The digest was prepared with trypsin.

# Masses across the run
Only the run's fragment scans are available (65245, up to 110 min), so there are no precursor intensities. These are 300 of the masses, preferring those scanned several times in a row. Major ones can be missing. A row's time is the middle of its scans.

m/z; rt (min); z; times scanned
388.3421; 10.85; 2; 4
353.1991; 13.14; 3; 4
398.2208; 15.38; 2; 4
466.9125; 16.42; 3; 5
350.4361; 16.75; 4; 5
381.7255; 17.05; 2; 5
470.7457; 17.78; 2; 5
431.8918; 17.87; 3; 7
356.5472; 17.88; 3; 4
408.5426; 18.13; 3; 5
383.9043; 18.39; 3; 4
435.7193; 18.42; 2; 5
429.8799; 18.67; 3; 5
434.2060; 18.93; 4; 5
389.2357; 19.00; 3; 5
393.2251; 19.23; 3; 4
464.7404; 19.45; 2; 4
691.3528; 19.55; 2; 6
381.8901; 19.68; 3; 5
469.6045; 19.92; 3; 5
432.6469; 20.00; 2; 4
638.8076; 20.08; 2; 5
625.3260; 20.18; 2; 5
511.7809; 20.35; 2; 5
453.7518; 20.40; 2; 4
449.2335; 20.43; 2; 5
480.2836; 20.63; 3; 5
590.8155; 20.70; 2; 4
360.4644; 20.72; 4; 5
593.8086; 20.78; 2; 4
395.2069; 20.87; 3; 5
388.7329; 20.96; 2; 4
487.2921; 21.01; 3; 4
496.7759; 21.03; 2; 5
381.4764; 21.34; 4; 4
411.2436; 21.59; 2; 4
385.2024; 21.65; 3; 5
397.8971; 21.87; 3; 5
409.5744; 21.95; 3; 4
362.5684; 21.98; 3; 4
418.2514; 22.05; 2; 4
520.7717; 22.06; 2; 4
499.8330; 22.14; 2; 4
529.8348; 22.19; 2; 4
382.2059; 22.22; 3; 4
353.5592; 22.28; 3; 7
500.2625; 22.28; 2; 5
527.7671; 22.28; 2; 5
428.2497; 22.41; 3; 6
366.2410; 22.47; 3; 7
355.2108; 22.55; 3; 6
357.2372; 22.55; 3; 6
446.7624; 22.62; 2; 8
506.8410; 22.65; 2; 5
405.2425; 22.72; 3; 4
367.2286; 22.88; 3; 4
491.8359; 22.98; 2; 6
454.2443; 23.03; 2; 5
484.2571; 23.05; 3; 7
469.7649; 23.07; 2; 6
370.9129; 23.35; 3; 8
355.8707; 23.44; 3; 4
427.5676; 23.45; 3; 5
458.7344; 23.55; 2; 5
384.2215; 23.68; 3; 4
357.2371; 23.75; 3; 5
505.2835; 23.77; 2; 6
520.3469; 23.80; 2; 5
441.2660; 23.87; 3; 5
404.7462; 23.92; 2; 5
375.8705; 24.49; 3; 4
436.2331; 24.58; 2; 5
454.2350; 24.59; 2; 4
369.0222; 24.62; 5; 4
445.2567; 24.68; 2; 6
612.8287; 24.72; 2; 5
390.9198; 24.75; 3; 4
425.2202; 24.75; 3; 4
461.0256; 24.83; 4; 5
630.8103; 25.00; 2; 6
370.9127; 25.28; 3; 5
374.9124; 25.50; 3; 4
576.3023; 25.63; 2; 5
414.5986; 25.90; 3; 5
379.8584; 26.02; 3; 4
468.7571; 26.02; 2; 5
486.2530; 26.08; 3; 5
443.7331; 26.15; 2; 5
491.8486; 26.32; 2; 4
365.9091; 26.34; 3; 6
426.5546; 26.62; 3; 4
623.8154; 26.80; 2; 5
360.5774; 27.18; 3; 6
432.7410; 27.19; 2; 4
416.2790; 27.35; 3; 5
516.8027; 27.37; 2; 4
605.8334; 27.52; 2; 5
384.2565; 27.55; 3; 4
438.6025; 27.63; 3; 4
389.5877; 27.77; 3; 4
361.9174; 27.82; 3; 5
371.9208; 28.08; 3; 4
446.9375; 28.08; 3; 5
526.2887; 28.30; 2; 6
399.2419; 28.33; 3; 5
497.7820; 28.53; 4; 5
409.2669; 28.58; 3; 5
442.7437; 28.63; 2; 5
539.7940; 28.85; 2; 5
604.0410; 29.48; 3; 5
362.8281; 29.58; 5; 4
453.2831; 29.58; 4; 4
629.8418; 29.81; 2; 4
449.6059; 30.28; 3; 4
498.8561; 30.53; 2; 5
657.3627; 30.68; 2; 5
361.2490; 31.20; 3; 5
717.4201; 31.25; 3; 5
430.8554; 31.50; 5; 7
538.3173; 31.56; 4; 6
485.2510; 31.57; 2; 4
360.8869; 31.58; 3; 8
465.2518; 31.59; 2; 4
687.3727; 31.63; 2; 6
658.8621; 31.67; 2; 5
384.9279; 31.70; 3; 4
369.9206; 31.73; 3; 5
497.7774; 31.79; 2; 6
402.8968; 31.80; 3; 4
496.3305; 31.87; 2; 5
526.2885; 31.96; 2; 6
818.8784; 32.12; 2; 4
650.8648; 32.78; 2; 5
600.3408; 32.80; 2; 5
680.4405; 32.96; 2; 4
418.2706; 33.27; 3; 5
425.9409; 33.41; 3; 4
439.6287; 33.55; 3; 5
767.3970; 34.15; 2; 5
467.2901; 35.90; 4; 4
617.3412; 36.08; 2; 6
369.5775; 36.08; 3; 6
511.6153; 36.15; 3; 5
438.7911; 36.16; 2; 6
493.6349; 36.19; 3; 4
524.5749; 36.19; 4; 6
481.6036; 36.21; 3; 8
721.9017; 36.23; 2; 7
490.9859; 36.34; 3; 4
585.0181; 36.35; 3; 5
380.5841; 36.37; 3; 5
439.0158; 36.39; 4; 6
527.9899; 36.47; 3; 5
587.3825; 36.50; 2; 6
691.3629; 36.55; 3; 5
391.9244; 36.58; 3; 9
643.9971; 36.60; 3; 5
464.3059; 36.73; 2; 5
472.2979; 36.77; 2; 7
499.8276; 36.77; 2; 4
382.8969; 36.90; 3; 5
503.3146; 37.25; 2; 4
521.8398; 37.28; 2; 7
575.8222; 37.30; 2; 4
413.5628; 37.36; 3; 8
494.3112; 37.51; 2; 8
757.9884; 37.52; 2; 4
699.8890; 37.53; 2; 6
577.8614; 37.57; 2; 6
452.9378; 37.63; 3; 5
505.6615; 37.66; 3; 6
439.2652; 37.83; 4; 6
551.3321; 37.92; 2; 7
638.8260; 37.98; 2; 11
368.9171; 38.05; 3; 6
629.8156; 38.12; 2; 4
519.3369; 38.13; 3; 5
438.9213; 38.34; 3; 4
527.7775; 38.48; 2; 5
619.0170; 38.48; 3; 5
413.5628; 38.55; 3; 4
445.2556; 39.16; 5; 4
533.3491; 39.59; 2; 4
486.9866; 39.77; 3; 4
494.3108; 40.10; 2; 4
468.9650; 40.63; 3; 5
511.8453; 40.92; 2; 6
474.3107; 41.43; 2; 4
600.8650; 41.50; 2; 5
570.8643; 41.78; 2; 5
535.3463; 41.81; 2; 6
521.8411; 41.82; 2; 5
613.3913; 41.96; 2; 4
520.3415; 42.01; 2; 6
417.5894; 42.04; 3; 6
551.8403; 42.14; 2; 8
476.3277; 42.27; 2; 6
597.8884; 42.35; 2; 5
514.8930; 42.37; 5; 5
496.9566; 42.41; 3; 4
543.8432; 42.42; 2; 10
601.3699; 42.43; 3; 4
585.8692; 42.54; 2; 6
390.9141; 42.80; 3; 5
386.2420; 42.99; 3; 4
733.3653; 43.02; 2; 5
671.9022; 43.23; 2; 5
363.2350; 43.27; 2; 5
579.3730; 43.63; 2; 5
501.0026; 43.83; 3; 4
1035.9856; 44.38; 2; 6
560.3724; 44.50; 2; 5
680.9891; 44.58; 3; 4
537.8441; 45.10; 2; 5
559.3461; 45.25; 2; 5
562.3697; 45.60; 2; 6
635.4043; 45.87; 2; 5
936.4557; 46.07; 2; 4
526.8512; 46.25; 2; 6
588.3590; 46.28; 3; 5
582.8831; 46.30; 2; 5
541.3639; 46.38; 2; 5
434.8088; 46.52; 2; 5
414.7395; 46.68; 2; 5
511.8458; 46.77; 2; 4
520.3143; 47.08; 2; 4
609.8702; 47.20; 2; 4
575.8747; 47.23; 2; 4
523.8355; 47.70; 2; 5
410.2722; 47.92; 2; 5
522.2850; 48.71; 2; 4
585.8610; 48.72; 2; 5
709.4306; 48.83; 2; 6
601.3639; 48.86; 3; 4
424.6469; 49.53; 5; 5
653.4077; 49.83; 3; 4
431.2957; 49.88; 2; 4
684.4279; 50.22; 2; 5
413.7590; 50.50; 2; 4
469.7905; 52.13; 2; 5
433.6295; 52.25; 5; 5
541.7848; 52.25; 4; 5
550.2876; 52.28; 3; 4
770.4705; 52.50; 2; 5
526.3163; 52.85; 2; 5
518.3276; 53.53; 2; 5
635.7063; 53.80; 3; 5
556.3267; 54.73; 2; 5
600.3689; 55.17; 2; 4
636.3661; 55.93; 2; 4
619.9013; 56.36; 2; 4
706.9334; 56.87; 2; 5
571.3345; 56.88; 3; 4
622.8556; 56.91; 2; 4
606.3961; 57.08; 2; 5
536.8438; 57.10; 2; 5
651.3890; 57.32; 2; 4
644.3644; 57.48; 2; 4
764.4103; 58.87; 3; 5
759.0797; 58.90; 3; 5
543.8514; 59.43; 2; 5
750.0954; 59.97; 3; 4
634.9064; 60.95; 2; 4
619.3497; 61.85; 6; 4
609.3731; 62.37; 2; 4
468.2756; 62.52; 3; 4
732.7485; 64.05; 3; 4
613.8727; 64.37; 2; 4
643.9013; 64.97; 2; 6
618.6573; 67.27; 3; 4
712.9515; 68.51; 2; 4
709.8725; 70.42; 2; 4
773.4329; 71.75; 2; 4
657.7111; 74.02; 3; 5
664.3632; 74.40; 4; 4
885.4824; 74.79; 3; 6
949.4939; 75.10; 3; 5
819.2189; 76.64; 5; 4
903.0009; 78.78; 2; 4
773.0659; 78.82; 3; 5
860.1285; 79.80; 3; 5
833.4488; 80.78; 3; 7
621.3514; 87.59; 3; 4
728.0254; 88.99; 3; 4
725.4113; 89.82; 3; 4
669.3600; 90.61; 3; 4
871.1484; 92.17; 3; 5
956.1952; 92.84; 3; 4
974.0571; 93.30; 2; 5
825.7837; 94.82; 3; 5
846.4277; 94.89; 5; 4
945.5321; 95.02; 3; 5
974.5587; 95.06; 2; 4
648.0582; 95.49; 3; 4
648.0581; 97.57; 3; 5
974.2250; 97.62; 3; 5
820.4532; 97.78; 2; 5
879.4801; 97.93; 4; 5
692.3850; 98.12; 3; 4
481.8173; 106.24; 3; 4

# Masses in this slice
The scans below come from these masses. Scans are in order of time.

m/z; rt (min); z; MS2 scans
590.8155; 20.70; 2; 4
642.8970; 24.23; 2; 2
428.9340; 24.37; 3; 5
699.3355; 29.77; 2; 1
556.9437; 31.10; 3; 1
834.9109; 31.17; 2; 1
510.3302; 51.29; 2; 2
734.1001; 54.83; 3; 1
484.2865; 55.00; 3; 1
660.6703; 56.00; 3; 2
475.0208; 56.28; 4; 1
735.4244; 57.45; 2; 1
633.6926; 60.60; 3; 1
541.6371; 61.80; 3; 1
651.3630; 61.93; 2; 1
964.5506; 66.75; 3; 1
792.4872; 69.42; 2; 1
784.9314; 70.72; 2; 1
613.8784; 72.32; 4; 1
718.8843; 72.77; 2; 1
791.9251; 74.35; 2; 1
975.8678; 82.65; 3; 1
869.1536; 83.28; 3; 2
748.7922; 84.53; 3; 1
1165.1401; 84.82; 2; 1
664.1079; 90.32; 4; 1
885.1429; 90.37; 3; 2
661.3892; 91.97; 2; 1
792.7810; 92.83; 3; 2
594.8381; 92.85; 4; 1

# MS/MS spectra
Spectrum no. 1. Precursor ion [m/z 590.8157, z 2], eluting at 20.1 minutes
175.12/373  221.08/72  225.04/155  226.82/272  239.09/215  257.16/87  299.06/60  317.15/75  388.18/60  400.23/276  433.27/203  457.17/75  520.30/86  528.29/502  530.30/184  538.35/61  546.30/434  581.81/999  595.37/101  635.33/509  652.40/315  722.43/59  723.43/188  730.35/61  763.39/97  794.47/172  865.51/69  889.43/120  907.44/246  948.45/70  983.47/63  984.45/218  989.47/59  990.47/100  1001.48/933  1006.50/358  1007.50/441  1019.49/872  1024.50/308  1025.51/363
Top candidate: no peptide assigned

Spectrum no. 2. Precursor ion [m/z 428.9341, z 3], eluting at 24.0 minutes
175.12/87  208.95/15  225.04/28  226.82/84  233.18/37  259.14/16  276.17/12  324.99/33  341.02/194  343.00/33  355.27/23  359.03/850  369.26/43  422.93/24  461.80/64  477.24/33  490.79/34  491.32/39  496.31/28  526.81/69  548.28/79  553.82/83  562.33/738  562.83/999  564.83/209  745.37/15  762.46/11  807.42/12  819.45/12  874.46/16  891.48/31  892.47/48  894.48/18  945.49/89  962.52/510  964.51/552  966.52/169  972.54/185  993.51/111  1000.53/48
Top candidate: [TMTpro]-K[TMTpro]AGGSTR, 0.90
Fragment matches:
175.12  y1
276.17  y2
477.24  y5
548.28  y6
369.26  b1++
461.80  b4++
259.14  y2-NH3
496.31  b5-H2O++
422.93  precursor-H2O+++

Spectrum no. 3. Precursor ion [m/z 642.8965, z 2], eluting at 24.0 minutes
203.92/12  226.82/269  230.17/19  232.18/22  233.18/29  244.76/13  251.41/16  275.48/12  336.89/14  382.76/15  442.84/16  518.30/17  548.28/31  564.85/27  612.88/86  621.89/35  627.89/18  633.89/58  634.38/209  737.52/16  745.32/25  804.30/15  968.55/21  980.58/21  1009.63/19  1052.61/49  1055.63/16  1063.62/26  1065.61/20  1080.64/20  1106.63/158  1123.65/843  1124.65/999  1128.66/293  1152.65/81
Top candidate: [TMTpro]-K[TMTpro]AGGSTR, 0.90
Fragment matches:
548.28  y6
737.52  b1
1009.63  b5
633.89  precursor-H2O++
634.38  precursor-NH3++

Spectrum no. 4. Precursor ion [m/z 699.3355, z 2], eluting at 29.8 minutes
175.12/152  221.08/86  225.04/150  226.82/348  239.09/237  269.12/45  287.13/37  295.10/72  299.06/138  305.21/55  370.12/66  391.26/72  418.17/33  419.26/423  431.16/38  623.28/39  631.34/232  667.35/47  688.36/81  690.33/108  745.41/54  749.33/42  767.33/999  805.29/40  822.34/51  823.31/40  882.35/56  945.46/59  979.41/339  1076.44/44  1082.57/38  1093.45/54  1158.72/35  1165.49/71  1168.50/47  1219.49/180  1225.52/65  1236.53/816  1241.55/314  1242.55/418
Top candidate: [TMTpro]-NPDGSTSMER, 0.99
Fragment matches:
175.12  y1
623.28  y5
767.33  y7
882.35  y8
979.41  y9
419.26  b1
631.34  b3
688.36  b4
287.13  y2-NH3
418.17  y3-NH3
749.33  y7-H2O
945.46  b7-H2O
391.26  a1
690.33  precursor-H2O++
305.21  whole tag

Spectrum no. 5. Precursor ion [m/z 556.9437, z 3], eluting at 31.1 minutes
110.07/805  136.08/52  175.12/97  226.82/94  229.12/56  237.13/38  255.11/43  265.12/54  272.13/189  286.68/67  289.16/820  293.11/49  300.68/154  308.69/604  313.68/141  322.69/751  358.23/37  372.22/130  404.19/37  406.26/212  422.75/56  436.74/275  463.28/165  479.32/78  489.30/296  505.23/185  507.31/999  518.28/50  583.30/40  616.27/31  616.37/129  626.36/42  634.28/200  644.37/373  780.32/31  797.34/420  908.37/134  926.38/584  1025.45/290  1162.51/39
Top candidate: [TMTpro]-TTHVEYETDNR, 0.99
Fragment matches:
175.12  y1
289.16  y2
404.19  y3
505.23  y4
634.28  y5
797.34  y6
926.38  y7
1025.45  y8
1162.51  y9
406.26  b1
507.31  b2
644.37  b3
322.69  b3++
372.22  b4++
436.74  b5++
518.28  b6++
272.13  y2-NH3
616.27  y5-H2O
780.32  y6-NH3
908.37  y7-H2O
489.30  b2-H2O
626.36  b3-H2O
313.68  b3-H2O++
479.32  a2
616.37  a3
229.12  internal-VE
237.13  internal-HV
265.12  internal-EY-CO
293.11  internal-EY
110.07  imm H
136.08  imm Y

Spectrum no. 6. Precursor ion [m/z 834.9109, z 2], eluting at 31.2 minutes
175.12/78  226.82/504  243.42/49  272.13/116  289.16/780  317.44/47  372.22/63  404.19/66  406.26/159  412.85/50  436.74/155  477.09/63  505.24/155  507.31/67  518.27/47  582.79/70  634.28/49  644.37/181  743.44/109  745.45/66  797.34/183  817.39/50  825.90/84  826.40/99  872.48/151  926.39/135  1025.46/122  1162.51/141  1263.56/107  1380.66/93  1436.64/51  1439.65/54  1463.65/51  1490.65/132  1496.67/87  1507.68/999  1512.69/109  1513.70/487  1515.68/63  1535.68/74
The same neutral mass as scan 5, in a different charge state and at about the same time. Shared peaks include that scan's y2, y3, y4, y5, y6, y7, y8 and y9.
Top candidate: [TMTpro]-TTHVEYETDNR, 0.99
Fragment matches:
175.12  y1
289.16  y2
404.19  y3
505.24  y4
634.28  y5
797.34  y6
926.39  y7
1025.46  y8
1162.51  y9
1263.56  y10
406.26  b1
507.31  b2
644.37  b3
743.44  b4
872.48  b5
436.74  b5++
518.27  b6++
582.79  b7++
1380.66  b9
272.13  y2-NH3
825.90  precursor-H2O++
826.40  precursor-NH3++

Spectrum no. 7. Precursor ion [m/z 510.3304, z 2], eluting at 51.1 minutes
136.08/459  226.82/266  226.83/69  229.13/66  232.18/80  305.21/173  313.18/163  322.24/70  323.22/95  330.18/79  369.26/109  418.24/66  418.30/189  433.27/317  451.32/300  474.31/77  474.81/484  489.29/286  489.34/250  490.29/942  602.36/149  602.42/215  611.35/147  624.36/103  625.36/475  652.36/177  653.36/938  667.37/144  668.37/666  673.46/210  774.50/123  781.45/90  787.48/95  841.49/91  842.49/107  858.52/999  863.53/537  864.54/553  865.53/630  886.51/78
Top candidate: [TMTpro]-IAIATAR, 0.85
Fragment matches:
418.24  y4
602.36  y6
418.30  b1
489.34  b2
602.42  b3
673.46  b4
774.50  b5
229.13  y2-NH3
330.18  y3-NH3
305.21  whole tag

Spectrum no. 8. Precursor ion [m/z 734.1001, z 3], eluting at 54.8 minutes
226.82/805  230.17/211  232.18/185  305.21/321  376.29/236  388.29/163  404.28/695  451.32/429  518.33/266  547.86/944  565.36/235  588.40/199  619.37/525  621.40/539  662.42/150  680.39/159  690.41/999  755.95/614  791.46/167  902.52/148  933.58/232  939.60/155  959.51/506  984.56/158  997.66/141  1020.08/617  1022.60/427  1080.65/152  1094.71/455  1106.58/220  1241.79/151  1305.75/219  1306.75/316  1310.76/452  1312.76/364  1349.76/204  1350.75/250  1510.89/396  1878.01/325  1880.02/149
Top candidate: [TMTpro]-VNTAPGDFPGGK[TMTpro]K[TMTpro], 0.99
Fragment matches:
451.32  y1
997.66  y4
1094.71  y5
547.86  y5++
1241.79  y6
621.40  y6++
1510.89  y9
755.95  y9++
791.46  y10++
404.28  b1
518.33  b2
619.37  b3
690.41  b4
959.51  b7
1106.58  b8
376.29  a1
662.42  a4
305.21  whole tag

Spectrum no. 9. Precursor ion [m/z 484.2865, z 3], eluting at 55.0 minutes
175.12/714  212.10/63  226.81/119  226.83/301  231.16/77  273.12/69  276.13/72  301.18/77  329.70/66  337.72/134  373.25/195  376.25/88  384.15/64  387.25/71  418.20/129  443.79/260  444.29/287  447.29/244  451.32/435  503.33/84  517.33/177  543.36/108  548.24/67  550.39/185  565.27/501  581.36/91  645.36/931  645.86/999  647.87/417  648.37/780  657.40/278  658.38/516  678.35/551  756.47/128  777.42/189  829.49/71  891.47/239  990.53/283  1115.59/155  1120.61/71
Top candidate: [TMTpro]-RVNVLFQDR, 0.99
Fragment matches:
175.12  y1
418.20  y3
565.27  y4
678.35  y5
777.42  y6
891.47  y7
990.53  y8
231.16  b1++
337.72  b3++
387.25  b4++
443.79  b5++
517.33  b6++
581.36  b7++
273.12  y2-NH3
548.24  y4-NH3
543.36  b2-NH3
657.40  b3-NH3
756.47  b4-NH3
444.29  b5++ isotope

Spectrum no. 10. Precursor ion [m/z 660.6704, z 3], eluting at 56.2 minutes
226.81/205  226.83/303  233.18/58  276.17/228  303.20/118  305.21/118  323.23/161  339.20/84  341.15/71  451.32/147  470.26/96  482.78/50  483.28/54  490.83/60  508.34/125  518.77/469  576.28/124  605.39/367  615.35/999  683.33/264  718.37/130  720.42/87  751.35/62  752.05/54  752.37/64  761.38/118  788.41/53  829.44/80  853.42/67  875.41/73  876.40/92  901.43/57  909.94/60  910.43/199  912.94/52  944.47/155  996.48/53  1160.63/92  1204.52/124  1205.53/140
Top candidate: no confident match

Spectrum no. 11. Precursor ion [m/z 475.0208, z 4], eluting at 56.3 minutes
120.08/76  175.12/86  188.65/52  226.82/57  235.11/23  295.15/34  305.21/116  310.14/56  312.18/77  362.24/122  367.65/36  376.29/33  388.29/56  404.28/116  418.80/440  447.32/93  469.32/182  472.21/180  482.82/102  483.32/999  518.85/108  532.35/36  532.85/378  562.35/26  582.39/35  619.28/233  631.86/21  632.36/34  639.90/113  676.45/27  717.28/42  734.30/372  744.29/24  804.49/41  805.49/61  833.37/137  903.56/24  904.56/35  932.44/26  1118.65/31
Top candidate: [TMTpro]-VK[TMTpro]EVVDFC[Carbamidomethyl]HR, 0.99
Fragment matches:
175.12  y1
312.18  y2
472.21  y3
619.28  y4
310.14  y4++
734.30  y5
367.65  y5++
833.37  y6
932.44  y7
404.28  b1
418.80  b2++
483.32  b3++
532.85  b4++
582.39  b5++
639.90  b6++
295.15  y2-NH3
717.28  y5-NH3
376.29  a1
562.35  internal-K[TMTpro]E
120.08  imm F
305.21  whole tag

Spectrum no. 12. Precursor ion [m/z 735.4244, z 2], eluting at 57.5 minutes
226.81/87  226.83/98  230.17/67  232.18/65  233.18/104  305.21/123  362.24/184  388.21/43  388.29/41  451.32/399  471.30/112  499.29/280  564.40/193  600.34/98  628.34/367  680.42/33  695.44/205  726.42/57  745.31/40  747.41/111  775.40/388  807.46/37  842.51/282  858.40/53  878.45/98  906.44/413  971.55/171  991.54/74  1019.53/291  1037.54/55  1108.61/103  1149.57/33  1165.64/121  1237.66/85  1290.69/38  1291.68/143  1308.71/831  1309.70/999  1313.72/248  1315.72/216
Top candidate: [TMTpro]-GHEFMLK[TMTpro], 0.99
Fragment matches:
451.32  y1
564.40  y2
695.44  y3
842.51  y4
971.55  y5
1108.61  y6
362.24  b1
499.29  b2
628.34  b3
775.40  b4
388.21  b4++
906.44  b5
1019.53  b6
471.30  a2
600.34  a3
747.41  a4
878.45  a5
991.54  a6
726.42  precursor-H2O++
305.21  whole tag

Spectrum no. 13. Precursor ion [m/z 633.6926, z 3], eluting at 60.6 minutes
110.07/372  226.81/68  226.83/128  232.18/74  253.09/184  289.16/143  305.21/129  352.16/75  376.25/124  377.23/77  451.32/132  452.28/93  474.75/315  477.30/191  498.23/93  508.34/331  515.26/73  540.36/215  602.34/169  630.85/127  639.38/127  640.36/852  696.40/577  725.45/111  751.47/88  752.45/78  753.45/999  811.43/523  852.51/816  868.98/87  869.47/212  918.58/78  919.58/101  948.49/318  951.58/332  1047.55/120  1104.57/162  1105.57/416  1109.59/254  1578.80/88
Top candidate: [TMTpro]-ATYIVVHDGMGK[TMTpro], 0.99
Fragment matches:
451.32  y1
508.34  y2
639.38  y3
696.40  y4
811.43  y5
948.49  y6
474.75  y6++
1047.55  y7
376.25  b1
477.30  b2
640.36  b3
753.45  b4
852.51  b5
951.58  b6
602.34  b8++
630.85  b9++
725.45  a4
253.09  internal-HD
352.16  internal-VHD
110.07  imm H
305.21  whole tag

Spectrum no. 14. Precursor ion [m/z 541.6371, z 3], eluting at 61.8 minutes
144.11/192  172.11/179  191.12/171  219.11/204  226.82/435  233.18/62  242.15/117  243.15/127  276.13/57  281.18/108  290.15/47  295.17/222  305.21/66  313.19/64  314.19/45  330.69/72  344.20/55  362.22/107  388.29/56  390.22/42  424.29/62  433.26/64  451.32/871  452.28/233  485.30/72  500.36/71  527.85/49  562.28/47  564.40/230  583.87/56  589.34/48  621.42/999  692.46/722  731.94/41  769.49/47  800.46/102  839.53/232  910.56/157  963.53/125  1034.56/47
Top candidate: [TMTpro]-FHAYGQDLIVR, 0.99
Fragment matches:
500.36  y4
800.46  y7
963.53  y8
1034.56  y9
452.28  b1
589.34  b2
295.17  b2++
330.69  b3++
562.28  b7++
424.29  a1
305.21  whole tag

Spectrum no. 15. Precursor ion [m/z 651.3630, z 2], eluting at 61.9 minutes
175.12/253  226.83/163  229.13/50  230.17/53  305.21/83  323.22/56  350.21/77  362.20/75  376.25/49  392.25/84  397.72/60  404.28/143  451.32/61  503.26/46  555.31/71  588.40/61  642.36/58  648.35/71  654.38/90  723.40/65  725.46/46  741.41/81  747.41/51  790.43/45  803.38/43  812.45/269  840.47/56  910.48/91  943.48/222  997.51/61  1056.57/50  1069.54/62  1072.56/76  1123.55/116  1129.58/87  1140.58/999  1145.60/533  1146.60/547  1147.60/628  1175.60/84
Top candidate: [TMTpro]-SYVSAMIAR, 0.99
Fragment matches:
175.12  y1
648.35  y6
747.41  y7
910.48  y8
392.25  b1
555.31  b2
654.38  b3
741.41  b4
812.45  b5
943.48  b6
1056.57  b7
229.13  y2-NH3
723.40  b4-H2O
642.36  precursor-H2O++
305.21  whole tag

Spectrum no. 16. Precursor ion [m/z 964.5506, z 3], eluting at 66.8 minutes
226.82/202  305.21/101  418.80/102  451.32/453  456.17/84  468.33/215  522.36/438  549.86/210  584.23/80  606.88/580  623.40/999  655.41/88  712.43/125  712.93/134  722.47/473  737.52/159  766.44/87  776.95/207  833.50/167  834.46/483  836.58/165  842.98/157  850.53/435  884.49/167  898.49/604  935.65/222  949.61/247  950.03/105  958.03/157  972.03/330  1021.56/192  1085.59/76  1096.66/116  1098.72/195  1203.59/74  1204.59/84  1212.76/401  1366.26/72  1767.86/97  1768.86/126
Top candidate: [TMTpro]-K[TMTpro]VVYNPNEDQFVQVTAK[TMTpro], 0.99
Fragment matches:
451.32  y1
522.36  y2
623.40  y3
722.47  y4
850.53  y5
1096.66  y7
737.52  b1
836.58  b2
418.80  b2++
935.65  b3
468.33  b3++
1098.72  b4
549.86  b4++
1212.76  b5
606.88  b5++
655.41  b6++
712.43  b7++
776.95  b8++
834.46  b9++
898.49  b10++
972.03  b11++
1021.56  b12++
1085.59  b13++
833.50  y5-NH3
456.17  internal-PNED
584.23  internal-PNEDQ
305.21  whole tag
712.93  b7++ isotope

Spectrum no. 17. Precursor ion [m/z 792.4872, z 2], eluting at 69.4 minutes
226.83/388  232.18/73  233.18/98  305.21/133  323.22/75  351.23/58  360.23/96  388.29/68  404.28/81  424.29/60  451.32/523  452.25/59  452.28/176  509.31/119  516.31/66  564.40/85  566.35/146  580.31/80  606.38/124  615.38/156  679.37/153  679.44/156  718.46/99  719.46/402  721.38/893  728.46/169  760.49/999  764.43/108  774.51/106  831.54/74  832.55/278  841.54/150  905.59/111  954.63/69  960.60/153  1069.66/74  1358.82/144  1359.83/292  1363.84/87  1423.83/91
Top candidate: [TMTpro]-M[Oxidation]QVILLDK[TMTpro], 0.99
Fragment matches:
451.32  y1
566.35  y2
905.59  y5
452.25  b1
580.31  b2
774.51  y4-H2O
516.31  b2-CH4SO
615.38  b3-CH4SO
728.46  b4-CH4SO
841.54  b5-CH4SO
954.63  b6-CH4SO
1069.66  b7-CH4SO
760.49  precursor-CH4SO++
305.21  whole tag

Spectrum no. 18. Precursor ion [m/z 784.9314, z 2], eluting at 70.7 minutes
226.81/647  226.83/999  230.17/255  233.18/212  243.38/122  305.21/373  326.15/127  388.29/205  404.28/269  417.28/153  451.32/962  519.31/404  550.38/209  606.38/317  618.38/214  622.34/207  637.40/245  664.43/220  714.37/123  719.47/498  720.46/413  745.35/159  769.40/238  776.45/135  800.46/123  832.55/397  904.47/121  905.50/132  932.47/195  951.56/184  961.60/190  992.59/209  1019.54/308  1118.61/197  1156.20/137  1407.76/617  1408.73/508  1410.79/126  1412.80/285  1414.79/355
Top candidate: [TMTpro]-SETFYWK[TMTpro], 0.95
Fragment matches:
451.32  y1
637.40  y2
800.46  y3
622.34  b3
769.40  b4
932.47  b5
904.47  a5
305.21  whole tag

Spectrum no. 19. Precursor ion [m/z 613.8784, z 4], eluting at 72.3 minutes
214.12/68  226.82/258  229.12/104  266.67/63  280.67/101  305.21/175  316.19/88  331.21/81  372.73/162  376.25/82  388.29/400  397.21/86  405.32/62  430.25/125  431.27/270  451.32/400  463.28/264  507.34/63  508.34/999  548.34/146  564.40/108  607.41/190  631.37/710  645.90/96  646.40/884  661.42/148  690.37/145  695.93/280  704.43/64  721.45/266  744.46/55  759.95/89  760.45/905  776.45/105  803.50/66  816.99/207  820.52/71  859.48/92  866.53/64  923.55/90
Top candidate: [TMTpro]-ASPALDK[TMTpro]VEIVNVGK[TMTpro], 0.65; alternatively [TMTpro]-ASPALDK[TMTpro]VELVNVGK[TMTpro], 0.35
Fragment matches for the first candidate:
451.32  y1
508.34  y2
607.41  y3
721.45  y4
820.52  y5
376.25  b1
463.28  b2
631.37  b4
744.46  b5
859.48  b6
646.40  b7++
695.93  b8++
760.45  b9++
816.99  b10++
866.53  b11++
923.55  b12++
704.43  y4-NH3
803.50  y5-NH3
214.12  internal-VN
229.12  internal-LD
397.21  internal-PALD
548.34  internal-DK[TMTpro]
661.42  internal-LDK[TMTpro]
776.45  internal-DK[TMTpro]VE
305.21  whole tag

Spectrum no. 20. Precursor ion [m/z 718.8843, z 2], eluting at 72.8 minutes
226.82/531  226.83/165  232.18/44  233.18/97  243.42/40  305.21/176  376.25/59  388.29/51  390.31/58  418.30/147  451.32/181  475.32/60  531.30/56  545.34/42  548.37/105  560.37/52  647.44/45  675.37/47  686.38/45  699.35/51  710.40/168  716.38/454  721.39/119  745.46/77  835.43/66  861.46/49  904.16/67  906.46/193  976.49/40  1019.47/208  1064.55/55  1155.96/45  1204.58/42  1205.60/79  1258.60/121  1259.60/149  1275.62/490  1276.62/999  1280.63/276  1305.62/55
Top candidate: [TMTpro]-IGMDNAWLGR, 0.99
Fragment matches:
531.30  y4
716.38  y6
1019.47  y9
418.30  b1
475.32  b2
721.39  b4
835.43  b5
906.46  b6
699.35  y6-NH3
390.31  a1
305.21  whole tag

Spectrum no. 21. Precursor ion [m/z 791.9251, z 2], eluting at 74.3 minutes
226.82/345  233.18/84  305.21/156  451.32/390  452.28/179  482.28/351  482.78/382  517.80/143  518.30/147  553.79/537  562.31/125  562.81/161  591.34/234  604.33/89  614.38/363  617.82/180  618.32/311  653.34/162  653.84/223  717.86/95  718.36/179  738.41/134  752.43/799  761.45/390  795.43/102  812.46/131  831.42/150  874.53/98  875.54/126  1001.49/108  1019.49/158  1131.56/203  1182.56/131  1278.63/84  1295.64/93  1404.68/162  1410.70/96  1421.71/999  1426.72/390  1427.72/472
Top candidate: [TMTpro]-FYTDSTYLIR, 0.99
Fragment matches:
752.43  y6
1131.56  y9
452.28  b1
831.42  b4
1019.49  b6
1182.56  b7
1295.64  b8
1001.49  b6-H2O
305.21  whole tag

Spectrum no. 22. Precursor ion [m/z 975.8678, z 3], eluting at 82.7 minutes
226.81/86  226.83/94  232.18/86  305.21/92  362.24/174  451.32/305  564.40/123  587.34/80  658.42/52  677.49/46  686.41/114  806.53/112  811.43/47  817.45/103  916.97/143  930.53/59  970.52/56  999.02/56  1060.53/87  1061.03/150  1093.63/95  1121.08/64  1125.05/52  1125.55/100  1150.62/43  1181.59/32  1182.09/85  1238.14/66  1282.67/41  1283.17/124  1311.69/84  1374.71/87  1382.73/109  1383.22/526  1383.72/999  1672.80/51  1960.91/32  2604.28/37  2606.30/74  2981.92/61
Top candidate: [TMTpro]-GPQVMLGYWQRPDATDEIIK[TMTpro], 0.99
Fragment matches:
451.32  y1
564.40  y2
677.49  y3
806.53  y4
1093.63  y7
1282.67  y19++
362.24  b1
587.34  b3
686.41  b4
817.45  b5
930.53  b6
1150.62  b8
916.97  b13++
1060.53  b16++
1125.05  b17++
1181.59  b18++
1238.14  b19++
658.42  a4
305.21  whole tag
1061.03  b16++ isotope
1125.55  b17++ isotope
1182.09  b18++ isotope
1283.17  y19++ isotope

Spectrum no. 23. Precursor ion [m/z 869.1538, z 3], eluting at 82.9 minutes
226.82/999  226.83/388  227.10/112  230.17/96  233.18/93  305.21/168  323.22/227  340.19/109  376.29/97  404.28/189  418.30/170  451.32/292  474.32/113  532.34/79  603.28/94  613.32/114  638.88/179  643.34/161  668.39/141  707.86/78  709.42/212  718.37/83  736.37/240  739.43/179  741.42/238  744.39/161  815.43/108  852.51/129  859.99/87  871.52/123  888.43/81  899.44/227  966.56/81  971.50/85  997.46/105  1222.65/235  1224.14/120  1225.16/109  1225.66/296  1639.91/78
Top candidate: [TMTpro]-VTYALNFTDVDDK[TMTpro]IINR, 0.90
Fragment matches:
474.32  y5++
638.88  y8++
1639.91  y11
404.28  b1
668.39  b3
739.43  b4
852.51  b5
966.56  b6
376.29  a1
305.21  whole tag

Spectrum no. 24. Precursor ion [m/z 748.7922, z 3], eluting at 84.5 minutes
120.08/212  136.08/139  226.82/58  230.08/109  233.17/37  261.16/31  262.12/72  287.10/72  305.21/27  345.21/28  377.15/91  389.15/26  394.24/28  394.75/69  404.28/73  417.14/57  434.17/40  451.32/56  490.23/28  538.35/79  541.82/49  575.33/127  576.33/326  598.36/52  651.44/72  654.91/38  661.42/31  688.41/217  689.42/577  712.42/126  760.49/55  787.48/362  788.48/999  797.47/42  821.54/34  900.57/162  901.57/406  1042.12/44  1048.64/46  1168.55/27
Top candidate: [TMTpro]-K[TMTpro]DETILDAVLSK[TMTpro], 0.90
Fragment matches:
451.32  y1
538.35  y2
651.44  y3
821.54  y5
541.82  b4++
598.36  b5++
654.91  b6++
712.42  b7++
797.47  b9++
305.21  whole tag

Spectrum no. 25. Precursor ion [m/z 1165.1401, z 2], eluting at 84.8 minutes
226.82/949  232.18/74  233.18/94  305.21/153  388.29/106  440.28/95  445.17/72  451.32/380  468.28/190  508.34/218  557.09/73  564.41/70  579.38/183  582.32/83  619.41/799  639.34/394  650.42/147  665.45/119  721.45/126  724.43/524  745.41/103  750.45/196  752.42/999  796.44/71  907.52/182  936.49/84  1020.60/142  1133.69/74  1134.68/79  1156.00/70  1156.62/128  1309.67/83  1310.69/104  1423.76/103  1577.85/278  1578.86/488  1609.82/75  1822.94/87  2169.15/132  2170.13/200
Top candidate: [TMTpro]-YNGIPSMEILGEAAAGK[TMTpro], 0.99
Fragment matches:
451.32  y1
508.34  y2
579.38  y3
650.42  y4
721.45  y5
907.52  y7
1020.60  y8
1133.69  y9
1577.85  y13
468.28  b1
582.32  b2
639.34  b3
752.42  b4
1309.67  b9
440.28  a1
724.43  a4
1156.62  precursor-NH3++
445.17  internal-PSME
305.21  whole tag
1310.69  b9 isotope
1578.86  y13 isotope

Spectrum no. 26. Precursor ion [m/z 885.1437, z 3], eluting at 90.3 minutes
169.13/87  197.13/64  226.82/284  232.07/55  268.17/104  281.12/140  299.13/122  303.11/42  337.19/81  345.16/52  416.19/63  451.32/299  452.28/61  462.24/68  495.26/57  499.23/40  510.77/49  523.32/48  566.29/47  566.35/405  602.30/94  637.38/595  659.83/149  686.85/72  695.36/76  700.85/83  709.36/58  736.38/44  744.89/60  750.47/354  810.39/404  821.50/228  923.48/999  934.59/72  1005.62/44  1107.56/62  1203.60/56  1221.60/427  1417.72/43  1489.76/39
Top candidate: [TMTpro]-FAGDDLPSNPVAC[Carbamidomethyl]ALAIADK[TMTpro], 0.99
Fragment matches:
451.32  y1
566.35  y2
637.38  y3
750.47  y4
821.50  y5
934.59  y6
1005.62  y7
452.28  b1
523.32  b2
695.36  b4
810.39  b5
923.48  b6
1107.56  b8
1221.60  b9
1417.72  b11
1203.60  b9-H2O
169.13  internal-PV-CO
197.13  internal-PV
232.07  internal-AC[Carbamidomethyl]
268.17  internal-PVA
281.12  internal-PSN-H2O
299.13  internal-PSN
303.11  internal-AC[Carbamidomethyl]A
345.16  internal-C[Carbamidomethyl]AL
416.19  internal-AC[Carbamidomethyl]AL
495.26  internal-PSNPV
499.23  internal-PVAC[Carbamidomethyl]A
566.29  internal-PSNPVA

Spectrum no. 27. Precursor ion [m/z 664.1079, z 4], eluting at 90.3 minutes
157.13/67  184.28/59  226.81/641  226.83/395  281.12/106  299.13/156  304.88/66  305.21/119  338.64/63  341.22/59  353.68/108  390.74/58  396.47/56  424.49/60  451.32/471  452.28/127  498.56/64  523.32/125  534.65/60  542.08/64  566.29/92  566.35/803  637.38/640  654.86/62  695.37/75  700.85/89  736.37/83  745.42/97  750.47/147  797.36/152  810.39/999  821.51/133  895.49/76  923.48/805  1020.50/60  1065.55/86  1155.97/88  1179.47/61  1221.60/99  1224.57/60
The same neutral mass as scan 26, in a different charge state and at about the same time. The peaks in common include that scan's b5, b6, b9, y1, y2, y3, y4 and y5.
Top candidate: [TMTpro]-FAGDDLPSNPVAC[Carbamidomethyl]ALAIADK[TMTpro], 0.99
Fragment matches:
451.32  y1
566.35  y2
637.38  y3
750.47  y4
821.51  y5
452.28  b1
523.32  b2
695.37  b4
810.39  b5
923.48  b6
1221.60  b9
281.12  internal-PSN-H2O
299.13  internal-PSN
566.29  internal-PSNPVA
305.21  whole tag

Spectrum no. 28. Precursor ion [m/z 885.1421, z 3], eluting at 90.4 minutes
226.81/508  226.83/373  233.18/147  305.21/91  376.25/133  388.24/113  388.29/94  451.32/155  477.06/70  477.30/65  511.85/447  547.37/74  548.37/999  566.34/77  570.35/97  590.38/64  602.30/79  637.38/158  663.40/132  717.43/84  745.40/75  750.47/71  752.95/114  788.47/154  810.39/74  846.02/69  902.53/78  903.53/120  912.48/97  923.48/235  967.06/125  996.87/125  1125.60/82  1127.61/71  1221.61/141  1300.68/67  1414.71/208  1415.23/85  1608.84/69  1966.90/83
Same neutral mass as scan 27, at another charge and at about the same time. Shared peaks include scan 27's b5, b6, b9, y1, y2, y3 and y4.
Top candidate: [TMTpro]-FAGDDLPSNPVAC[Carbamidomethyl]ALAIADK[TMTpro], 0.90
Fragment matches:
451.32  y1
566.34  y2
637.38  y3
750.47  y4
810.39  b5
923.48  b6
1221.61  b9
305.21  whole tag

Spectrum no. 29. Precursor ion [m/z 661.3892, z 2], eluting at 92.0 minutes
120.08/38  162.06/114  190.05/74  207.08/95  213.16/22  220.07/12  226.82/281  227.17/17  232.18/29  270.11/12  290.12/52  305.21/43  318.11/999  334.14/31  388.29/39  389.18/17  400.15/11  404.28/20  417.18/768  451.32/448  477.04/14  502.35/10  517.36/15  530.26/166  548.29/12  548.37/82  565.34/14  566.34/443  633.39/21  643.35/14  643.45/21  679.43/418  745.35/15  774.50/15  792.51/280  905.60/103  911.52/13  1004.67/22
Relative to scan 17, this peptide measures about 262.20 Da lighter. The peaks in common include that scan's y1, y2 and y5. Moved by the same mass: scan 17's b1 to 190.05, b2 to 318.11.
Top candidate: [Acetyl]-M[Oxidation]QVILLDK[TMTpro], 0.99
Fragment matches:
451.32  y1
566.34  y2
679.43  y3
792.51  y4
905.60  y5
1004.67  y6
190.05  b1
318.11  b2
417.18  b3
530.26  b4
643.35  b5
774.50  y4-H2O
400.15  b3-NH3
162.06  a1
290.12  a2
389.18  a3
213.16  internal-VI
227.17  internal-IL
305.21  whole tag

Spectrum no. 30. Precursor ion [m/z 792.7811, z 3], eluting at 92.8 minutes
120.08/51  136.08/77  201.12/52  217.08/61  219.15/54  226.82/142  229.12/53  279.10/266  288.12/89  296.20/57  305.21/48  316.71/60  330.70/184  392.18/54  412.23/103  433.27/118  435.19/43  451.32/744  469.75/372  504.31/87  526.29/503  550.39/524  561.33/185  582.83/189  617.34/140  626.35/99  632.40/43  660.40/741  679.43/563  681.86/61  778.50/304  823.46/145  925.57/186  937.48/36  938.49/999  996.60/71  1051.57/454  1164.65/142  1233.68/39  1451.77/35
Top candidate: [TMTpro]-QAGVYDLLSEAFVEVK[TMTpro], 0.99
Fragment matches:
451.32  y1
550.39  y2
679.43  y3
778.50  y4
925.57  y5
996.60  y6
433.27  b1
504.31  b2
561.33  b3
660.40  b4
823.46  b5
938.49  b6
1051.57  b7
1164.65  b8
1451.77  b11
1233.68  b9-H2O
632.40  a4
201.12  internal-LS
217.08  internal-SE
229.12  internal-DL
279.10  internal-YD
288.12  internal-SEA
392.18  internal-YDL
435.19  internal-GVYD
120.08  imm F
136.08  imm Y
305.21  whole tag

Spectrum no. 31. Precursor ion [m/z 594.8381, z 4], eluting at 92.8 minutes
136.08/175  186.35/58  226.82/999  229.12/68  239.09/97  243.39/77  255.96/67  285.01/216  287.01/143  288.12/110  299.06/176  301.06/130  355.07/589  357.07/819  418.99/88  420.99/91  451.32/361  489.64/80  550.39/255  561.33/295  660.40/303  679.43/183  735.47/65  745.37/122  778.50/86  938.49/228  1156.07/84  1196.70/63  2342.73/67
Same neutral mass as scan 30, at another charge and at about the same time. Shared peaks include scan 30's b3, b4, b6, y1, y2, y3 and y4.
Top candidate: [TMTpro]-QAGVYDLLSEAFVEVK[TMTpro], 0.90
Fragment matches:
451.32  y1
550.39  y2
679.43  y3
778.50  y4
561.33  b3
660.40  b4
938.49  b6
288.12  internal-SEA
136.08  imm Y

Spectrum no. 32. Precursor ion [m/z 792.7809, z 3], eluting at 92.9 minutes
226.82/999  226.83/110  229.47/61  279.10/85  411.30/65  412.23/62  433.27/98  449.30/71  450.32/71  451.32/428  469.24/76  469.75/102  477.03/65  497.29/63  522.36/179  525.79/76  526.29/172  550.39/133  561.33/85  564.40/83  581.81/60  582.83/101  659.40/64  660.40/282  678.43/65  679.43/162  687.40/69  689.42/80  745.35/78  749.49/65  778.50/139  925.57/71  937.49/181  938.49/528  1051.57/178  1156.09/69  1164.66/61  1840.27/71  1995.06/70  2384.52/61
Same precursor as scan 30 and at about the same time. Shared peaks include scan 30's b6, b7, b8, y1, y2, y3, y4 and y5.
Top candidate: [TMTpro]-QAGVYDLLSEAFVEVK[TMTpro], 0.99
Fragment matches:
451.32  y1
550.39  y2
679.43  y3
778.50  y4
925.57  y5
433.27  b1
561.33  b3
660.40  b4
938.49  b6
1051.57  b7
1164.66  b8

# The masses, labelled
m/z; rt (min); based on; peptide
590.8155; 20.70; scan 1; unlabelled
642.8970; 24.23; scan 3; [TMTpro]-K[TMTpro]AGGSTR
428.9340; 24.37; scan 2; [TMTpro]-K[TMTpro]AGGSTR
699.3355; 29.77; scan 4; [TMTpro]-NPDGSTSMER
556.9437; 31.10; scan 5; [TMTpro]-TTHVEYETDNR
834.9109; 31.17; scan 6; [TMTpro]-TTHVEYETDNR
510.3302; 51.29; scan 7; [TMTpro]-IAIATAR
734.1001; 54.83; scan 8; [TMTpro]-VNTAPGDFPGGK[TMTpro]K[TMTpro]
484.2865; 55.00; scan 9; [TMTpro]-RVNVLFQDR
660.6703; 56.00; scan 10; unlabelled
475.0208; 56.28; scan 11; [TMTpro]-VK[TMTpro]EVVDFC[Carbamidomethyl]HR
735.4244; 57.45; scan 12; [TMTpro]-GHEFMLK[TMTpro]
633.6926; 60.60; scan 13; [TMTpro]-ATYIVVHDGMGK[TMTpro]
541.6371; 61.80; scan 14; [TMTpro]-FHAYGQDLIVR
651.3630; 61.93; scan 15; [TMTpro]-SYVSAMIAR
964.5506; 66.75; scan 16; [TMTpro]-K[TMTpro]VVYNPNEDQFVQVTAK[TMTpro]
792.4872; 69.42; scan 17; [TMTpro]-M[Oxidation]QVILLDK[TMTpro]
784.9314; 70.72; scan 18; [TMTpro]-SETFYWK[TMTpro]
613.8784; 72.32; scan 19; [TMTpro]-ASPALDK[TMTpro]VEIVNVGK[TMTpro] (I or L uncertain)
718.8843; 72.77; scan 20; [TMTpro]-IGMDNAWLGR
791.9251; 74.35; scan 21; [TMTpro]-FYTDSTYLIR
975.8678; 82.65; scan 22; [TMTpro]-GPQVMLGYWQRPDATDEIIK[TMTpro]
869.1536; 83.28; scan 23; [TMTpro]-VTYALNFTDVDDK[TMTpro]IINR
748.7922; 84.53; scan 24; [TMTpro]-K[TMTpro]DETILDAVLSK[TMTpro]
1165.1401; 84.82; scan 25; [TMTpro]-YNGIPSMEILGEAAAGK[TMTpro]
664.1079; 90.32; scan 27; [TMTpro]-FAGDDLPSNPVAC[Carbamidomethyl]ALAIADK[TMTpro]
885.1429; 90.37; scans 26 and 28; [TMTpro]-FAGDDLPSNPVAC[Carbamidomethyl]ALAIADK[TMTpro]
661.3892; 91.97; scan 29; [Acetyl]-M[Oxidation]QVILLDK[TMTpro]
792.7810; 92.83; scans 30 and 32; [TMTpro]-QAGVYDLLSEAFVEVK[TMTpro]
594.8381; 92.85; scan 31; [TMTpro]-QAGVYDLLSEAFVEVK[TMTpro]